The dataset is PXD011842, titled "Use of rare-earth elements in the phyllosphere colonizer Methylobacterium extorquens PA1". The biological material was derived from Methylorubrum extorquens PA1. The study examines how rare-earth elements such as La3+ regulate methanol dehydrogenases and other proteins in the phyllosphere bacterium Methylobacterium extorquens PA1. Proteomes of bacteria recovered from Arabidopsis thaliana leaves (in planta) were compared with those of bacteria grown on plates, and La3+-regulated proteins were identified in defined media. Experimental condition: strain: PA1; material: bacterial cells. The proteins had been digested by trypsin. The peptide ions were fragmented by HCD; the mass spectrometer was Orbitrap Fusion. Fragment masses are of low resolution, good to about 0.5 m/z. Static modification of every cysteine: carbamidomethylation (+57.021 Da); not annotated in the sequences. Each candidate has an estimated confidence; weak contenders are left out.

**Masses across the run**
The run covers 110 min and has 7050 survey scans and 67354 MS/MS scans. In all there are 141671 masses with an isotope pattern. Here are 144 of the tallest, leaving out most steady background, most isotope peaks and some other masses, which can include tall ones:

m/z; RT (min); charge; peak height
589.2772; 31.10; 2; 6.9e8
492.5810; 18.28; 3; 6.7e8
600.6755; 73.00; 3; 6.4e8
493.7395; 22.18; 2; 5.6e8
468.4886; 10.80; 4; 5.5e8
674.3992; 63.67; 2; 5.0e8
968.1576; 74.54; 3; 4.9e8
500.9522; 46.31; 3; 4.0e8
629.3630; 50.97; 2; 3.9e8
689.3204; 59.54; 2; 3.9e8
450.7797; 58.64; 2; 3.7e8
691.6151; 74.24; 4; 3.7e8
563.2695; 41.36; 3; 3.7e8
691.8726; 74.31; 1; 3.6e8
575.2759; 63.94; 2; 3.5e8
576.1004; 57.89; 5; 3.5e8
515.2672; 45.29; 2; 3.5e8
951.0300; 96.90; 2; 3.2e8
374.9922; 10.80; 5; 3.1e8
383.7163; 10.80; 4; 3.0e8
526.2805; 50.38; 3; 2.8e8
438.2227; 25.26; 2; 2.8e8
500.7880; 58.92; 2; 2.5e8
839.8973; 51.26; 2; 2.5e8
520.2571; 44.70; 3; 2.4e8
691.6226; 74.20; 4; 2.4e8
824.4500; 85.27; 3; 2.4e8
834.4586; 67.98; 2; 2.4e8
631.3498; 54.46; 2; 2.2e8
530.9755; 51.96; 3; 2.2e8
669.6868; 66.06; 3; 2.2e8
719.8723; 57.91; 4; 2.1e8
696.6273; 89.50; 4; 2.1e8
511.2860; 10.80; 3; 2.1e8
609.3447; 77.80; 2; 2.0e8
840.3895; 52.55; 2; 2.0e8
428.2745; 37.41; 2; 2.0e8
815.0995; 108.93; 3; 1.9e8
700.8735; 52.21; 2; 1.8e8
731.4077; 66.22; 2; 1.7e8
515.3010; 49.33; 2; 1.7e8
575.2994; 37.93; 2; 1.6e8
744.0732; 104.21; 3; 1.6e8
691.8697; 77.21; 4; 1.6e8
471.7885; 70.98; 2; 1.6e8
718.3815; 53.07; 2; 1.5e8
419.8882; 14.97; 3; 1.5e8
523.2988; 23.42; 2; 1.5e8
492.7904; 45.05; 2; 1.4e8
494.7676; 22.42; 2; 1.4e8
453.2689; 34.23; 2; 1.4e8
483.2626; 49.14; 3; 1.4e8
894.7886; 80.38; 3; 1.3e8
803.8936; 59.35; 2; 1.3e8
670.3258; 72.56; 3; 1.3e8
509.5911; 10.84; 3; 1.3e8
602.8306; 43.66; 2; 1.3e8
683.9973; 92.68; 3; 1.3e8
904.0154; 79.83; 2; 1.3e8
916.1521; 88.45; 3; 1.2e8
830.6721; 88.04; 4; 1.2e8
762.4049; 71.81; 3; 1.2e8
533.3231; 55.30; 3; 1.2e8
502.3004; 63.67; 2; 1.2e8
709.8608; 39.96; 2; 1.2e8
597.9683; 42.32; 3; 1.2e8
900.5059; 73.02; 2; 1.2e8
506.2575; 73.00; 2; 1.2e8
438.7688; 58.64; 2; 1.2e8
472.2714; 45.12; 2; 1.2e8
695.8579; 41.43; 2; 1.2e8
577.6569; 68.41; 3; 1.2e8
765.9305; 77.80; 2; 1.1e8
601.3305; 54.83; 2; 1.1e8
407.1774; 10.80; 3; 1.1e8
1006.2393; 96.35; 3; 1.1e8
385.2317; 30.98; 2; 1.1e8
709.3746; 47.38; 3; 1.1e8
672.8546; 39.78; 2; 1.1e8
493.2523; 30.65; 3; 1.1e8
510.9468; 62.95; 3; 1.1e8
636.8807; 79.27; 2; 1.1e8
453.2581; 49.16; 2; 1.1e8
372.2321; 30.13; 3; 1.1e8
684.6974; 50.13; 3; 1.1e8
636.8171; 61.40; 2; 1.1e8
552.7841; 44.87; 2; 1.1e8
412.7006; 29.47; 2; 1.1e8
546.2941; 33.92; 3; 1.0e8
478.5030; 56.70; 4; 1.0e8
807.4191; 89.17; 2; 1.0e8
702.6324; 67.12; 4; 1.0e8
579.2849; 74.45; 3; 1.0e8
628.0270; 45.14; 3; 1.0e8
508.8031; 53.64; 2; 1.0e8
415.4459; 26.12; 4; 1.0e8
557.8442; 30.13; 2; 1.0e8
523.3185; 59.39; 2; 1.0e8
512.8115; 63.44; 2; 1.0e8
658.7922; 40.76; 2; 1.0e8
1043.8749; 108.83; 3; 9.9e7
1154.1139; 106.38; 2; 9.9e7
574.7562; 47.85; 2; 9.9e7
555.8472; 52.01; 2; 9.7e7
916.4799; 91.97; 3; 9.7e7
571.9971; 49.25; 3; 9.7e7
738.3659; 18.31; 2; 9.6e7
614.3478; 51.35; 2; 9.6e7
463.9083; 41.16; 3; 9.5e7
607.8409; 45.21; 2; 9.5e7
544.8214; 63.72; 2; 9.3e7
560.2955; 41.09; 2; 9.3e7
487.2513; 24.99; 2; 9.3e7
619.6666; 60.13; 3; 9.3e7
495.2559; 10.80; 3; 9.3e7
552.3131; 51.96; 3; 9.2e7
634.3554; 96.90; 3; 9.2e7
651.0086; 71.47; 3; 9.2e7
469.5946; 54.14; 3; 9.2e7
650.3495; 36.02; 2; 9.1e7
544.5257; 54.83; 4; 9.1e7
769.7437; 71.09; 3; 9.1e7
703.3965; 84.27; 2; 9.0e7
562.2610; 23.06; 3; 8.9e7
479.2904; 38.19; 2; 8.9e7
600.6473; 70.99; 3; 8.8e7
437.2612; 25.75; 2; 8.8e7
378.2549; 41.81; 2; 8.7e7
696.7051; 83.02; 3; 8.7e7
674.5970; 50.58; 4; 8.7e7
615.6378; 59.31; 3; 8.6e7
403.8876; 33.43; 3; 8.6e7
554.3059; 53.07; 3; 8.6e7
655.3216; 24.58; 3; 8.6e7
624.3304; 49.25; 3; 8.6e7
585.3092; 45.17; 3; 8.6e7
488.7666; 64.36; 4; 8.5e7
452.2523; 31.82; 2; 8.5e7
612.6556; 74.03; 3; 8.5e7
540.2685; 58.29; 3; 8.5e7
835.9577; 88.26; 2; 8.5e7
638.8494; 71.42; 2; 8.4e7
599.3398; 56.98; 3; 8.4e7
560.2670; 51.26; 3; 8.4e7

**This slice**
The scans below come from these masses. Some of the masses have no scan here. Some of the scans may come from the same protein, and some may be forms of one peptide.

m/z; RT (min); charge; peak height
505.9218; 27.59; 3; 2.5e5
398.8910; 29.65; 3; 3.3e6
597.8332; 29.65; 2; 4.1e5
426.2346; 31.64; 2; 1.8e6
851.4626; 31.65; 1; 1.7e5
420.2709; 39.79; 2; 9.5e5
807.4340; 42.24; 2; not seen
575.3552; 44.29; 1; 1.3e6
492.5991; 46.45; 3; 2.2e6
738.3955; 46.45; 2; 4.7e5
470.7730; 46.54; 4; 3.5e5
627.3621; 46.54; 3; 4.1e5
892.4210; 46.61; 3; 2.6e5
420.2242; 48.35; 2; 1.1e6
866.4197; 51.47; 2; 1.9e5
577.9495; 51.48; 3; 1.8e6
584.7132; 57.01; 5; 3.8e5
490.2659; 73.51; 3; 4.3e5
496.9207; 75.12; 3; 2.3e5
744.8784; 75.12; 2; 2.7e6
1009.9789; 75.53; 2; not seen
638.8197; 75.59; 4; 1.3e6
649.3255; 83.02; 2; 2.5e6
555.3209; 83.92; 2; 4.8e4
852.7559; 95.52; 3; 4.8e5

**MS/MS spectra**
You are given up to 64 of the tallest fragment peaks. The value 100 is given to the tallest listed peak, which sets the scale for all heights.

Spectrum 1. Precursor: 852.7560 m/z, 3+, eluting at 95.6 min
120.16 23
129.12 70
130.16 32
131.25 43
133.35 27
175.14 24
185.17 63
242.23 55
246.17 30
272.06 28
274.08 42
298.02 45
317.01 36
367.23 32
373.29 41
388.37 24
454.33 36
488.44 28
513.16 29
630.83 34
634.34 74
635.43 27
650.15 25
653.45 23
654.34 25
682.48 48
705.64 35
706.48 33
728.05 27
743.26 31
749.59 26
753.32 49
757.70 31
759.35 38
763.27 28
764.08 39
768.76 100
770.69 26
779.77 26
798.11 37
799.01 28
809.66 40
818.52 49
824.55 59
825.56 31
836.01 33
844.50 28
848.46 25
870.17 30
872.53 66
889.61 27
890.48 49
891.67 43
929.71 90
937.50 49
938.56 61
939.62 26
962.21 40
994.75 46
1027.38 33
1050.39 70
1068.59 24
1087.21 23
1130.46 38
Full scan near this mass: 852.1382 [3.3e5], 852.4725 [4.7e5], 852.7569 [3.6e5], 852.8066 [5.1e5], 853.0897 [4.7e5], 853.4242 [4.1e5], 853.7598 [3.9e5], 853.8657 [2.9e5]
What each peak is: y1 (175.14), y2 (246.17), y3 (317.01), y4 (454.33), y6 (682.48), y7 (753.32), y8 (824.55), y9 (937.50), y16++ (763.27), y19++ (929.71), y21++ (1050.39), y22++ (1130.46), b2 (185.17), b20++ (994.75), Imm-F (120.16), y8 isotope (825.56)
Assignment: LALCLQDFAGSADADALAALDHAAR (99%)
Protein: Amidase (TK0001_5289, A0A2N9AX08, Methylorubrum extorquens)

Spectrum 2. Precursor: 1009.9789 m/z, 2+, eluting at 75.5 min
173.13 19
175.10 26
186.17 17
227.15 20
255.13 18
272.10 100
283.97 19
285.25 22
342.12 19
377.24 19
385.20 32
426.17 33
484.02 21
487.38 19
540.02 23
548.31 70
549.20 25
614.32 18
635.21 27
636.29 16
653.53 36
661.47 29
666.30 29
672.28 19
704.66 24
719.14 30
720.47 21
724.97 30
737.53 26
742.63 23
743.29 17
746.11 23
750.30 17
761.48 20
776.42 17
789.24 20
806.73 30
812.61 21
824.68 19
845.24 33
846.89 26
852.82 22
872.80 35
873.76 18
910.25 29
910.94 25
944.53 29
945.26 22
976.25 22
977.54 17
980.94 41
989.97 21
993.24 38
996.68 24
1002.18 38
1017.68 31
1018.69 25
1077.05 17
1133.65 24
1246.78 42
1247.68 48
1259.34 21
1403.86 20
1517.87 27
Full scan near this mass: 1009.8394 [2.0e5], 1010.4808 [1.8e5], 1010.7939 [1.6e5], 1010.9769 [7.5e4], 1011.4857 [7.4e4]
What each peak is: y1 (175.10), y2 (272.10), y3 (385.20), y4 (548.31), y5 (661.47), y9 (1017.68), y11 (1246.78), y14 (1517.87), y16++ (872.80), y18++ (944.53), b10 (1002.18), y2-NH3 (255.13), b5-H2O (484.02), y4 isotope (549.20), y9 isotope (1018.69)
Assignment: MSGPEDGVNDGADIIYLPR (99%)
Protein: DUF58 domain-containing protein (TK0001_1310, A0A2N9AKY3, Methylorubrum extorquens)

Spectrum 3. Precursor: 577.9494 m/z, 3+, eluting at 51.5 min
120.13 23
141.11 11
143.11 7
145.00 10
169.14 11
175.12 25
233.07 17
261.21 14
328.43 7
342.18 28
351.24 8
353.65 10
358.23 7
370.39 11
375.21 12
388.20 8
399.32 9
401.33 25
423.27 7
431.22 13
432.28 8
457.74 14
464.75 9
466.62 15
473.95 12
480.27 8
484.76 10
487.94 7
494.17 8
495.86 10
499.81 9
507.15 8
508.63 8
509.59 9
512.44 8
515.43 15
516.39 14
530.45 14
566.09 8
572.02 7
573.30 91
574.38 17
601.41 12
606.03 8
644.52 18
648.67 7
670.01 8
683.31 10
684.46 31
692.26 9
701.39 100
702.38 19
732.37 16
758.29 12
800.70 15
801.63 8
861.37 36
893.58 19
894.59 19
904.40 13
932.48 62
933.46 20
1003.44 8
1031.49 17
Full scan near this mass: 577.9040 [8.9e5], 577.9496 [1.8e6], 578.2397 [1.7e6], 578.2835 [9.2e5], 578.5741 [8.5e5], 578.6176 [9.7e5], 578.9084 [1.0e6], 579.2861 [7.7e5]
What each peak is: y1 (175.12), y3 (401.33), y5 (573.30), y6 (701.39), y6++ (351.24), b5 (601.41), b6 (732.37), b7 (861.37), b7++ (431.22), b8 (932.48), b8++ (466.62), b9 (1031.49), y6-NH3 (684.46), b2-H2O (169.14), b8-H2O++ (457.74), y5 isotope (574.38), y6 isotope (702.38), b8 isotope (933.46)
Assignment: ADREEMEAVQGDLLR (99%)
Protein: Uncharacterized protein (BK022_21055, A0A1S1P1L5, Methylorubrum extorquens)

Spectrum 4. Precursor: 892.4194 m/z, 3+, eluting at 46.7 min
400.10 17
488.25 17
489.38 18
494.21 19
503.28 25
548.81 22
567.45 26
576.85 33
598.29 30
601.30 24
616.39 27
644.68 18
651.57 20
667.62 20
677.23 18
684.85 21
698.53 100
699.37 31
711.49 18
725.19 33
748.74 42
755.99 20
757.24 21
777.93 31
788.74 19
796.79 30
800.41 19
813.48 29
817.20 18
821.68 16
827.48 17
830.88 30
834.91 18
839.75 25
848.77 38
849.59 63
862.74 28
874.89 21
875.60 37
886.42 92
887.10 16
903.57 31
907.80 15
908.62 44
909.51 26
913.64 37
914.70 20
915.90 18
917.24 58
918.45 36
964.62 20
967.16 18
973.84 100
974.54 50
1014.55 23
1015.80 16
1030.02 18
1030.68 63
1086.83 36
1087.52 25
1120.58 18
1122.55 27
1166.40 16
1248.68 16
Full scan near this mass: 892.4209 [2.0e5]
What each peak is: y6 (488.25), y7 (601.30), y8 (698.53), y9 (827.48), y12++ (576.85), y16++ (813.48), y17++ (848.77), y18++ (917.24), y19++ (973.84), y20++ (1030.68), y21++ (1086.83), y21+++ (725.19), y22++ (1122.55), y22+++ (748.74), y23++ (1166.40), y23+++ (777.93), y24+++ (796.79), b6 (503.28), b7 (616.39), b16++ (830.88), b7-H2O (598.29), p-H2O+++ (886.42), y8 isotope (699.37)
Assignment: DGDGSALIIHANEDDHTSQ[+0.9840]PIGGAGAR (55%) / DGDGSALIIHAN[+0.9840]EDDHTSQPIGGAGAR (30%) / DGDGSALIIHANEDDHTSQPIGGAGAR at M+1 (5%)
Protein: Superoxide dismutase [Cu-Zn] (KEC54_24115, A0AAX3WN25, Methylorubrum extorquens)

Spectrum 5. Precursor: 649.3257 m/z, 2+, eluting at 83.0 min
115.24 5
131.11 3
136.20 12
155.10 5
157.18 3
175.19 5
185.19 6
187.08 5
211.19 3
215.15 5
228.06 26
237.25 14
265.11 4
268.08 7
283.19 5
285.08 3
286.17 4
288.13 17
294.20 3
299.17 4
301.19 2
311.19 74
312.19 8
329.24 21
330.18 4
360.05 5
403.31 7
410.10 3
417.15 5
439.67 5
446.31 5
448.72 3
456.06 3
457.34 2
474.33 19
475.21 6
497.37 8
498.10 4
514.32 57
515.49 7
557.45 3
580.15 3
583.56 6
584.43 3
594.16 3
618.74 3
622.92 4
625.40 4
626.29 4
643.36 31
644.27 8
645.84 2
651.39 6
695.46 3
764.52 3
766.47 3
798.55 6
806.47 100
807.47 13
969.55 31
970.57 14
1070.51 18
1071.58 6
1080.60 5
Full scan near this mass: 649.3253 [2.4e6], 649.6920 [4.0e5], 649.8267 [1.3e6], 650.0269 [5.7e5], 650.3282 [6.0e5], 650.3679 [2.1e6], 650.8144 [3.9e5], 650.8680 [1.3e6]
What each peak is: nothing assigned
Assignment: no reliable match

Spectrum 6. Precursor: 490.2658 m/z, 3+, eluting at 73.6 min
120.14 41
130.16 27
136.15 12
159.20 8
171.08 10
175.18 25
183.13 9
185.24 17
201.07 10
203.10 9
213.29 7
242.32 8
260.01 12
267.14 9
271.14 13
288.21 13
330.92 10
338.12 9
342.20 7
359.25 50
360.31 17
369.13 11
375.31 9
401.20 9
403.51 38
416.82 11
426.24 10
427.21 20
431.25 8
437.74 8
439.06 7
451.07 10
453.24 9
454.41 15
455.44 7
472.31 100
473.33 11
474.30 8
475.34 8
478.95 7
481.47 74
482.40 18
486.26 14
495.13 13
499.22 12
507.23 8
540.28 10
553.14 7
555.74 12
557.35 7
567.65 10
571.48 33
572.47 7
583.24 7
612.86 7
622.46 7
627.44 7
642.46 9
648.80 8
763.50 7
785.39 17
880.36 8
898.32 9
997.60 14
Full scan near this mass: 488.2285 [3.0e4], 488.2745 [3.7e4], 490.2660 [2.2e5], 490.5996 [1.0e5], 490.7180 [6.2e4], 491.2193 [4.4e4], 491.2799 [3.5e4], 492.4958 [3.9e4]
What each peak is: y1 (175.18), y2 (288.21), y3 (401.20), y4 (472.31), y9 (997.60), b2 (271.14), a5 (557.35), b9++ or y9++ (499.22), y4 isotope (473.33)
Assignment: [+42.0106]-MPSNIDPLSALLR (65%)
Protein: Uncharacterized protein (KEC54_24875, A0A2N9AJX9, Methylorubrum extorquens), if the peptide is right

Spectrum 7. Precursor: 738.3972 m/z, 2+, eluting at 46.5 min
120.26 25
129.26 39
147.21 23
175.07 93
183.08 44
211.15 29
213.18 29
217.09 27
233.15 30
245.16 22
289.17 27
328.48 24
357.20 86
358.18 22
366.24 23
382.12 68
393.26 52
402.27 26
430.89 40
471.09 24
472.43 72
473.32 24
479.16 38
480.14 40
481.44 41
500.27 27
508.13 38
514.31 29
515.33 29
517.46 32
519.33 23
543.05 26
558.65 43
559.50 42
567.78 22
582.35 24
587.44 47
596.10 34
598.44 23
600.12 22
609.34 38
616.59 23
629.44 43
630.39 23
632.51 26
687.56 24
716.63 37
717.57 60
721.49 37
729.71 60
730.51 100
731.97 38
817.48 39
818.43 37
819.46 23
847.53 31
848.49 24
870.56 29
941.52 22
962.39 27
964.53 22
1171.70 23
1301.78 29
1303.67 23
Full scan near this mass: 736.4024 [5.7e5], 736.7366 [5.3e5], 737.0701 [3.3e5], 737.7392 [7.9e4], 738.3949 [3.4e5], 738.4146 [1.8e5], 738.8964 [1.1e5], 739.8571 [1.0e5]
What each peak is: y1 (175.07), y8 (847.53), y9 (962.39), y11++ (616.59), b2 (245.16), b4 (514.31), b5 (629.44), b12 (1301.78), y2-NH3 (289.17), y4-H2O (500.27), b9-NH3 (941.52), a2 (217.09), p-H2O++ (729.71), b5 isotope (630.39)
Assignment: IMIRDGANSLVMR (98%)
Protein: Superoxide dismutase [Cu-Zn] (KEC54_24115, A0AAX3WN25, Methylorubrum extorquens)

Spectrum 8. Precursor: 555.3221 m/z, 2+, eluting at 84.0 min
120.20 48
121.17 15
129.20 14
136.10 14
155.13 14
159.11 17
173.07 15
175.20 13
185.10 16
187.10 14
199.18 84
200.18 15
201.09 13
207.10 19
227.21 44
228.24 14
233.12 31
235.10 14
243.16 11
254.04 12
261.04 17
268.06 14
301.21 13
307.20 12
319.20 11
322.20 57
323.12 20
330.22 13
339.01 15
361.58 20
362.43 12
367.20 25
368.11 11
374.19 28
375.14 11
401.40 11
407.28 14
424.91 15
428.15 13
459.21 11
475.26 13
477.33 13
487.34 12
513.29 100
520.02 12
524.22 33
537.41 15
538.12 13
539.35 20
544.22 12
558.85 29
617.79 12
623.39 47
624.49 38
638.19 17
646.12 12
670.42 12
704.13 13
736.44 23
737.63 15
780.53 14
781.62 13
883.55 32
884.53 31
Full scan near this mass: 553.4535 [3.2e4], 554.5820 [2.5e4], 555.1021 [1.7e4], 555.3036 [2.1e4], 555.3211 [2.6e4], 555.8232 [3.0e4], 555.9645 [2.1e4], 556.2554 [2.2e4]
What each peak is: y1 (175.20), y2 (322.20), y4 (524.22), y5 (623.39), y6 (736.44), y7 (883.55), b2 (227.21), b3 (374.19), b4 (487.34), a2 (199.18), Imm-F (120.20)
Assignment: LIFLVSDFR (99%)
Protein: DUF58 domain-containing protein (TK0001_1310, A0A2N9AKY3, Methylorubrum extorquens)

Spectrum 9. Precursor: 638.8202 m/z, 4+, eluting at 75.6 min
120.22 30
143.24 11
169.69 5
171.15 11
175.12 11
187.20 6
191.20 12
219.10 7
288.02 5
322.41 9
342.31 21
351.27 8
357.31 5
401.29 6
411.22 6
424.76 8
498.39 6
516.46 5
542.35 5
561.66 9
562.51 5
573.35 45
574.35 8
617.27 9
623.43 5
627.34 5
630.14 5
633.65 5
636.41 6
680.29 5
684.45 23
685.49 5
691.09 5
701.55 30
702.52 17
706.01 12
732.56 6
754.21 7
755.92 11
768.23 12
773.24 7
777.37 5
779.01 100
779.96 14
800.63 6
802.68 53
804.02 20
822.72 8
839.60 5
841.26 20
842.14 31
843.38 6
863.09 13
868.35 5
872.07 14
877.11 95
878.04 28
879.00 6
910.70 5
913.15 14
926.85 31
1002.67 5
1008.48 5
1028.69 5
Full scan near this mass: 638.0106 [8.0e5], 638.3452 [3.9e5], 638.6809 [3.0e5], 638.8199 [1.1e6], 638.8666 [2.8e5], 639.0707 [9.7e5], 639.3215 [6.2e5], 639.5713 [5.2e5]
Against scan 3, this peptide measures about 820.43 Da heavier. Shared peaks include scan 3's y1, y3, y5, y6 and y6++. Shifted by that mass, divided by the ion's charge: scan 3's b7++ to 841.26 (b14++ here), b8++ to 877.11 (b15++ here).
What each peak is: y1 (175.12), y3 (401.29), y4 (516.46), y5 (573.35), y6 (701.55), y6++ (351.27), y7 (800.63), y20+++ (779.01), y21+++ (802.68), b2 (219.10), b7++ (411.22), b14++ (841.26), b14+++ (561.66), b15++ (877.11), b16++ (926.85), b20+++ (755.92), y4-H2O (498.39), y6-NH3 (684.45), a2 (191.20), Imm-F (120.22), y5 isotope (574.35), y6-NH3 isotope (685.49), y6 isotope (702.52)
Assignment: FAAFIDRADREEMEAVQGDLLR (99%)
Protein: Uncharacterized protein (BK022_21055, A0A1S1P1L5, Methylorubrum extorquens)

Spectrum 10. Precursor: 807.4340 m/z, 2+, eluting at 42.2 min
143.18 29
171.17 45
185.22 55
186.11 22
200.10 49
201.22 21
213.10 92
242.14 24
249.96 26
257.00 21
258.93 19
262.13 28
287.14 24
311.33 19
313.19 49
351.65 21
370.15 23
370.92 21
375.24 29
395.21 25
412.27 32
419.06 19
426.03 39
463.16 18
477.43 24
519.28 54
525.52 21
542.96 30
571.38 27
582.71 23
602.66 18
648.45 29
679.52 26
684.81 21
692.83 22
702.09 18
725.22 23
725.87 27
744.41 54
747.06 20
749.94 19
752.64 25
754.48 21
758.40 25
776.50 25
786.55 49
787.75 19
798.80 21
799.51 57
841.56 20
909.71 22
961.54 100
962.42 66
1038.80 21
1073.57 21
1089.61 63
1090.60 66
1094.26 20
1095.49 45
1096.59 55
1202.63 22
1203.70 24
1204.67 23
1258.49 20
What each peak is: y2 (262.13), y3 (375.24), y5 (519.28), y6 (648.45), y7 (776.50), y9 (961.54), y10 (1089.61), y11 (1202.63), b2 (213.10), b4 (412.27), b5 (525.52), b10 (1095.49), b4-NH3 (395.21), a2 (185.22), y9 isotope (962.42)
Assignment: VLAQLQGQQEGSLSR (99%)
Protein: Putative ABC transporter, permease (TK0001_6176, A0A2N9AZI2, Methylorubrum extorquens)

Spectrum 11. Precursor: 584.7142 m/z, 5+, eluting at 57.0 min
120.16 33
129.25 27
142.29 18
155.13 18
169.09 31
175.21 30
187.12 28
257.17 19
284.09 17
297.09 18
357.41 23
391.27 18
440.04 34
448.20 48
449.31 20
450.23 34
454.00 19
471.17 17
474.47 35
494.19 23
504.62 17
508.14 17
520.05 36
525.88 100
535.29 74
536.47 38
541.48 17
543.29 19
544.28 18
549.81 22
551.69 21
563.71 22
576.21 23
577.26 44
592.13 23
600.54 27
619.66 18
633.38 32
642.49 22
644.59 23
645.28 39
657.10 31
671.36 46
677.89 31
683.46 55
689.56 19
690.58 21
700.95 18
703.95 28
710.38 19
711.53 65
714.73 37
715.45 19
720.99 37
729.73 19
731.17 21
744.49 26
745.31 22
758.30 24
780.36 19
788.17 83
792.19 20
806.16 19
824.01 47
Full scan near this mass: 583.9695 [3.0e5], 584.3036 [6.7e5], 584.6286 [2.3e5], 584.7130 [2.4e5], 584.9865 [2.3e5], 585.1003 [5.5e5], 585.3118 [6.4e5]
What each peak is: nothing assigned
Assignment: no reliable match

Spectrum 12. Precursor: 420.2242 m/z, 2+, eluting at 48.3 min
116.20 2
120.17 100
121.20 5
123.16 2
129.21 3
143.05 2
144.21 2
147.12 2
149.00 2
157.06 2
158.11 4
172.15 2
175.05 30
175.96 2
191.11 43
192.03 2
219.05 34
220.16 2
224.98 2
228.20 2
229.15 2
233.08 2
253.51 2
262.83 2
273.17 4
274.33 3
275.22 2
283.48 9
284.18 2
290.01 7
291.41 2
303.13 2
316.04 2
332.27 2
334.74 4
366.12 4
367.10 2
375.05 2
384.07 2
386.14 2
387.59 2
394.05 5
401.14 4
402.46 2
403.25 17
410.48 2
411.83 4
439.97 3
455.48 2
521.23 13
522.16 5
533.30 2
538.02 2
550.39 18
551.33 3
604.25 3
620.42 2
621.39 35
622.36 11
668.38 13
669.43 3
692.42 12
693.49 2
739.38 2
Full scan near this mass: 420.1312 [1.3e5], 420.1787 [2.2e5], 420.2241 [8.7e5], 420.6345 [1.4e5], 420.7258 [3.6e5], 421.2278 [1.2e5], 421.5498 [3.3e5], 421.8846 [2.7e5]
What each peak is: y1 (175.05), y3 (403.25), y5 (621.39), y6 (692.42), b2 (219.05), y1-NH3 (158.11), y3-NH3 (386.14), y5-NH3 (604.25), a2 (191.11), y4 or b5 (550.39), y5 isotope (622.36), y6 isotope (693.49)
Assignment: FAAFIDR (99%)
Protein: Uncharacterized protein (BK022_21055, A0A1S1P1L5, Methylorubrum extorquens)

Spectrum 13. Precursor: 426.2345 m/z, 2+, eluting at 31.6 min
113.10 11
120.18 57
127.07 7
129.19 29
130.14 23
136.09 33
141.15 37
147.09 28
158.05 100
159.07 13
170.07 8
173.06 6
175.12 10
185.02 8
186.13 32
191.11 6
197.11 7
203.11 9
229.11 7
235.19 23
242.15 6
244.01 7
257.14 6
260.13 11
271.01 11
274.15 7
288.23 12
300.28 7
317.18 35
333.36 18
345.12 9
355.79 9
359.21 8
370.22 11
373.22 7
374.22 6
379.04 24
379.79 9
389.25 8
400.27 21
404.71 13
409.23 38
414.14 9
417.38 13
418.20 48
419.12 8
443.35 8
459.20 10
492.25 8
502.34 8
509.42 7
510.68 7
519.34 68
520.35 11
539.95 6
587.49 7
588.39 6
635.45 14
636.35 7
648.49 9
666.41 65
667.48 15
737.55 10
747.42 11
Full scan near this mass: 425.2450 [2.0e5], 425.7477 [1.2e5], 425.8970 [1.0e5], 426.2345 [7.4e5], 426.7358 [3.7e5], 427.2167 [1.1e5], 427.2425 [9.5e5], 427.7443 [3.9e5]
What each peak is: y1 (147.09), y3 (317.18), y4 (418.20), y5 (519.34), y6 (666.41), y7 (737.55), b2 (186.13), y1-H2O (129.19), y2-H2O (242.15), y3-NH3 (300.28), y4-H2O (400.27), y5-NH3 (502.34), a2 (158.05), y2 or y5++ (260.13), p-H2O++ (417.38), Imm-F (120.18), y4 isotope (419.12), y5 isotope (520.35), y6 isotope (667.48)
Assignment: NAFTTGLK (99%)
Protein: Maleylacetoacetate isomerase (maiA, A0AAX3W8V9, Methylorubrum extorquens)

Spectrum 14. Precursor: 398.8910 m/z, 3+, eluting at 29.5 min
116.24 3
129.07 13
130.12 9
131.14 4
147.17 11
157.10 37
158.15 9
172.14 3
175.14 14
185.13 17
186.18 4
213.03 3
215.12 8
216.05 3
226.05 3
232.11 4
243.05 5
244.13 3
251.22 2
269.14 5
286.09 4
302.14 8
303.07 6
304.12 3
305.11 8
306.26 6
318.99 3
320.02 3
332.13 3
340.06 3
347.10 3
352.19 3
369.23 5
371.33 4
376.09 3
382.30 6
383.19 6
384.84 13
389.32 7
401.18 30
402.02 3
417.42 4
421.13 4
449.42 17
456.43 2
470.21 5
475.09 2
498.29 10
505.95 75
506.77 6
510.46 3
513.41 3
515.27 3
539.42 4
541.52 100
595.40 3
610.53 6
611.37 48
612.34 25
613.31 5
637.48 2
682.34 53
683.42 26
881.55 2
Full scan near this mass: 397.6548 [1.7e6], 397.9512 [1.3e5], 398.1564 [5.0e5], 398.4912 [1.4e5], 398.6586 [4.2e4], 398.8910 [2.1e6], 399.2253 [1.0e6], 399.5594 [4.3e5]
What each peak is: y1 (175.14), y2 (232.11), y5 (515.27), y7++ (384.84), y8++ (449.42), y9++ (505.95), y10++ (541.52), b2 (185.13), y5-NH3 (498.29), a2 or y1-H2O (157.10)
Assignment: IALERPDPAGR (99%)
Protein: Uncharacterized protein (BK022_21055, A0A1S1P1L5, Methylorubrum extorquens)

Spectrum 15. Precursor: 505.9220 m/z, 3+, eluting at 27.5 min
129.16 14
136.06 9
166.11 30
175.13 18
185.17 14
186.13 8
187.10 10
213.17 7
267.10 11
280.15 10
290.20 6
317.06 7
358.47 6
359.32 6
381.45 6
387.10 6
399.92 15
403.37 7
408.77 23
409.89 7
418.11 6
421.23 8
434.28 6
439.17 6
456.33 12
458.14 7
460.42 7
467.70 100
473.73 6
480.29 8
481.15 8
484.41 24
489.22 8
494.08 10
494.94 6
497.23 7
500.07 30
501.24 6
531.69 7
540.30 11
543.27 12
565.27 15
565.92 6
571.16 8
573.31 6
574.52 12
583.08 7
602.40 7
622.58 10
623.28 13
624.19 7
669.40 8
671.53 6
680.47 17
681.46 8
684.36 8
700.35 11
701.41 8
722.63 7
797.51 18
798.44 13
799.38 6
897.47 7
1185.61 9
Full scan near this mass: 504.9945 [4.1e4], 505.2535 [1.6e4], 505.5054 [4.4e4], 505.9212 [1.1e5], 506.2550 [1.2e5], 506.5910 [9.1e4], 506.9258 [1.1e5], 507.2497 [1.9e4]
What each peak is: y1 (175.13), y2++ (166.11), y3 (460.42), y4++ (280.15), y6++ (408.77), y9++ (565.27), y10++ (623.28), y11+++ (467.70), b3 (387.10), b4 (458.14), b5 (571.16), b6 (700.35), b10 (1185.61), y6-H2O++ (399.92), a3 (359.32), a5 (543.27), p-H2O+++ (500.07)
Assignment: DRDALEQEVERR (99%)
Protein: Blue-light-activated histidine kinase (KEC54_04370, A0AAX3WK05, Methylorubrum extorquens)

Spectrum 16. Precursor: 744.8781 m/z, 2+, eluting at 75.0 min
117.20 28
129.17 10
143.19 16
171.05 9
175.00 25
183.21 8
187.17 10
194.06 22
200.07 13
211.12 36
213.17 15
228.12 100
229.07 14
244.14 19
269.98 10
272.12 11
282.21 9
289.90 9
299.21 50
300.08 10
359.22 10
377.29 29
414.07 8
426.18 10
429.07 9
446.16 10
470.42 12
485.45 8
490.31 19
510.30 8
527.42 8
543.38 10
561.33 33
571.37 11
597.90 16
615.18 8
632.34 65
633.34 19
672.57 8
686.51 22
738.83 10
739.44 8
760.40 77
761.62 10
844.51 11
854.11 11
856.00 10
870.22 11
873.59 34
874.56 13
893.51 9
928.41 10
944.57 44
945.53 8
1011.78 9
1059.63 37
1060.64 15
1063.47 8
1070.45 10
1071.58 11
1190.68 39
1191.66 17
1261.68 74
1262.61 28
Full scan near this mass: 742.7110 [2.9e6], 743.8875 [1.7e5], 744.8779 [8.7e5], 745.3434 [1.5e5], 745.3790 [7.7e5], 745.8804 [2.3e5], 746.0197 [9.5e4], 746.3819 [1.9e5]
What each peak is: y3 (377.29), y4 (490.31), y5 (561.33), y6 (632.34), y7 (760.40), y8 (873.59), y9 (944.57), y10 (1059.63), y11 (1190.68), y12 (1261.68), b2 (228.12), b3 (299.21), b9 (928.41), y3-H2O (359.22), y5-H2O (543.38), b2-NH3 (211.12), b3-NH3 (282.21), y6 isotope (633.34), y8 isotope (874.56), y9 isotope (945.53), y10 isotope (1060.64), y11 isotope (1191.66), y12 isotope (1262.61)
Assignment: VQAMDALQAALSDR (99%)
Protein: Uncharacterized protein (BK022_21055, A0A1S1P1L5, Methylorubrum extorquens)

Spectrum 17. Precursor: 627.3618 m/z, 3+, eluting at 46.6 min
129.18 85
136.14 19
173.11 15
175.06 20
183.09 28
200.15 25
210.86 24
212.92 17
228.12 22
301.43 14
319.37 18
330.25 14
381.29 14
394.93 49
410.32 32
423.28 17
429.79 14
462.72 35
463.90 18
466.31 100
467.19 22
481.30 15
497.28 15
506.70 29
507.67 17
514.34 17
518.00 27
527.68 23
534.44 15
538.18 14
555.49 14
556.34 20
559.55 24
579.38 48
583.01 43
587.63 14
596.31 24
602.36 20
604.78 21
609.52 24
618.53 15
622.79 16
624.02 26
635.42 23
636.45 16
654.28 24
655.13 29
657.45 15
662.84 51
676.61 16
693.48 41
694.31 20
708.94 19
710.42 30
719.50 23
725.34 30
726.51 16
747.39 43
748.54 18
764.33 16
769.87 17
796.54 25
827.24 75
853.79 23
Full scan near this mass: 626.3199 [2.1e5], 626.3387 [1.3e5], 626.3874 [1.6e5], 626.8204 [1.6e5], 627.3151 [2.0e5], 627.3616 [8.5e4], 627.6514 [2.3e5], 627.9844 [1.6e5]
What each peak is: y1 (175.06), y5 (654.28), y6 (725.34), y12++ (662.84), y13++ (719.50), y14++ (769.87), b2 (228.12), b5 (556.34), b5-H2O (538.18), a2 (200.15), b7-H2O or y13-H2O++ (710.42), y15++ or b8 (827.24), y6 isotope (726.51)
Assignment: VKNTIATVQSIAHQTLR (99%)
Protein: Blue-light-activated histidine kinase (KEC54_04370, A0AAX3WK05, Methylorubrum extorquens)

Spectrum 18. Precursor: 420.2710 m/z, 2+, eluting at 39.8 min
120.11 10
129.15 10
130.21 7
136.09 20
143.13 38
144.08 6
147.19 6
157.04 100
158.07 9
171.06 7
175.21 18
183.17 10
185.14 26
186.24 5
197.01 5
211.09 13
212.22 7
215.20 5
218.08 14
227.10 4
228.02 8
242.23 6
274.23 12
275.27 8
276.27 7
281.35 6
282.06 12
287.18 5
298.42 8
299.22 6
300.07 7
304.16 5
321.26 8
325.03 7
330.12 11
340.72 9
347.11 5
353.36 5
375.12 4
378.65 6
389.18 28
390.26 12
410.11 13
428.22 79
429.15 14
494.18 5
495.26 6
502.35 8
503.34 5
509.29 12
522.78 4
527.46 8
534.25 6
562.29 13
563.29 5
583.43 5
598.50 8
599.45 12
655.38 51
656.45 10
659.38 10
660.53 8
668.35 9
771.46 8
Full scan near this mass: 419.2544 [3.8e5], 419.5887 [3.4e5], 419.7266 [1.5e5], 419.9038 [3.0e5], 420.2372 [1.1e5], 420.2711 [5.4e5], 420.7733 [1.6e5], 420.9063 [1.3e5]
What each peak is: y1 (147.19), y2 (218.08), y4 (428.22), y5 (527.46), y6 (598.50), y7 (655.38), b2 (185.14), b3 (242.23), b6 (509.29), y1-H2O (129.15), a2 (157.04), y4 isotope (429.15), y7 isotope (656.45)
Assignment: ALGAVPLAK (99%)
Protein: Amidase (TK0001_5289, A0A2N9AX08, Methylorubrum extorquens)

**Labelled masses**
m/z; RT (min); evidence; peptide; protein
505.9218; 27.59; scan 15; DRDALEQEVERR; Blue-light-activated histidine kinase (A0AAX3WK05)
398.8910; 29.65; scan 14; IALERPDPAGR; Uncharacterized protein (A0A1S1P1L5)
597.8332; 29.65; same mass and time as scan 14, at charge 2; IALERPDPAGR; Uncharacterized protein (A0A1S1P1L5)
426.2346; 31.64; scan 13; NAFTTGLK; maiA
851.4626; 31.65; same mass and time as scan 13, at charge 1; NAFTTGLK; maiA
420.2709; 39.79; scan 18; ALGAVPLAK; Amidase (A0A2N9AX08)
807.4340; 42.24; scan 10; VLAQLQGQQEGSLSR; Putative ABC transporter, permease (A0A2N9AZI2)
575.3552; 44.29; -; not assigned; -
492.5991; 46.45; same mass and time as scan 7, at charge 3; IMIRDGANSLVMR; Superoxide dismutase [Cu-Zn] (A0AAX3WN25)
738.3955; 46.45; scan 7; IMIRDGANSLVMR; Superoxide dismutase [Cu-Zn] (A0AAX3WN25)
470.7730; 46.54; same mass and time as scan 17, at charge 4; VKNTIATVQSIAHQTLR; Blue-light-activated histidine kinase (A0AAX3WK05)
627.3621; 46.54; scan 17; VKNTIATVQSIAHQTLR; Blue-light-activated histidine kinase (A0AAX3WK05)
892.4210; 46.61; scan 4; DGDGSALIIHANEDDHTSQ[+0.9840]PIGGAGAR (modification uncertain); Superoxide dismutase [Cu-Zn] (A0AAX3WN25)
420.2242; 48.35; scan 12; FAAFIDR; Uncharacterized protein (A0A1S1P1L5)
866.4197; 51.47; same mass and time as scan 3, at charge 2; ADREEMEAVQGDLLR; Uncharacterized protein (A0A1S1P1L5)
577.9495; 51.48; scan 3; ADREEMEAVQGDLLR; Uncharacterized protein (A0A1S1P1L5)
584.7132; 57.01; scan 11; not assigned; -
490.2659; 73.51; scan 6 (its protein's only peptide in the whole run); [+42.0106]-MPSNIDPLSALLR (uncertain); Uncharacterized protein (A0A2N9AJX9), if the peptide is right (rests on one peptide)
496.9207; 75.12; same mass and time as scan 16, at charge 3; VQAMDALQAALSDR; Uncharacterized protein (A0A1S1P1L5)
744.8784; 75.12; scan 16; VQAMDALQAALSDR; Uncharacterized protein (A0A1S1P1L5)
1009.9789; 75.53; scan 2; MSGPEDGVNDGADIIYLPR; DUF58 domain-containing protein (A0A2N9AKY3)
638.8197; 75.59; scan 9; FAAFIDRADREEMEAVQGDLLR; Uncharacterized protein (A0A1S1P1L5)
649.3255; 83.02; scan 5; not assigned; -
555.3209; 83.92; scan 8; LIFLVSDFR; DUF58 domain-containing protein (A0A2N9AKY3)
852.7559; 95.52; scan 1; LALCLQDFAGSADADALAALDHAAR; Amidase (A0A2N9AX08)

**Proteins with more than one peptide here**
- Scans 1 and 18: 2 peptides of Amidase (TK0001_5289, A0A2N9AX08, Methylorubrum extorquens). These scans cover residues 99-107 and 226-250 of its 413 residues.
- Scans 2 and 8: 2 peptides of DUF58 domain-containing protein (TK0001_1310, A0A2N9AKY3, Methylorubrum extorquens). These scans cover residues 1-19 and 179-187 of its 291 residues.
- Scans 3, 9, 12, 14 and 16: 5 peptides of Uncharacterized protein (BK022_21055, A0A1S1P1L5, Methylorubrum extorquens). These scans cover residues 11-57 of its 93 residues.
- Scans 4 and 7: 2 peptides of Superoxide dismutase [Cu-Zn] (KEC54_24115, A0AAX3WN25, Methylorubrum extorquens). These scans cover residues 71-83 and 168-194 of its 201 residues.
- Scans 15 and 17: 2 peptides of Blue-light-activated histidine kinase (KEC54_04370, A0AAX3WK05, Methylorubrum extorquens). These scans cover residues 149-160 and 302-318 of its 488 residues.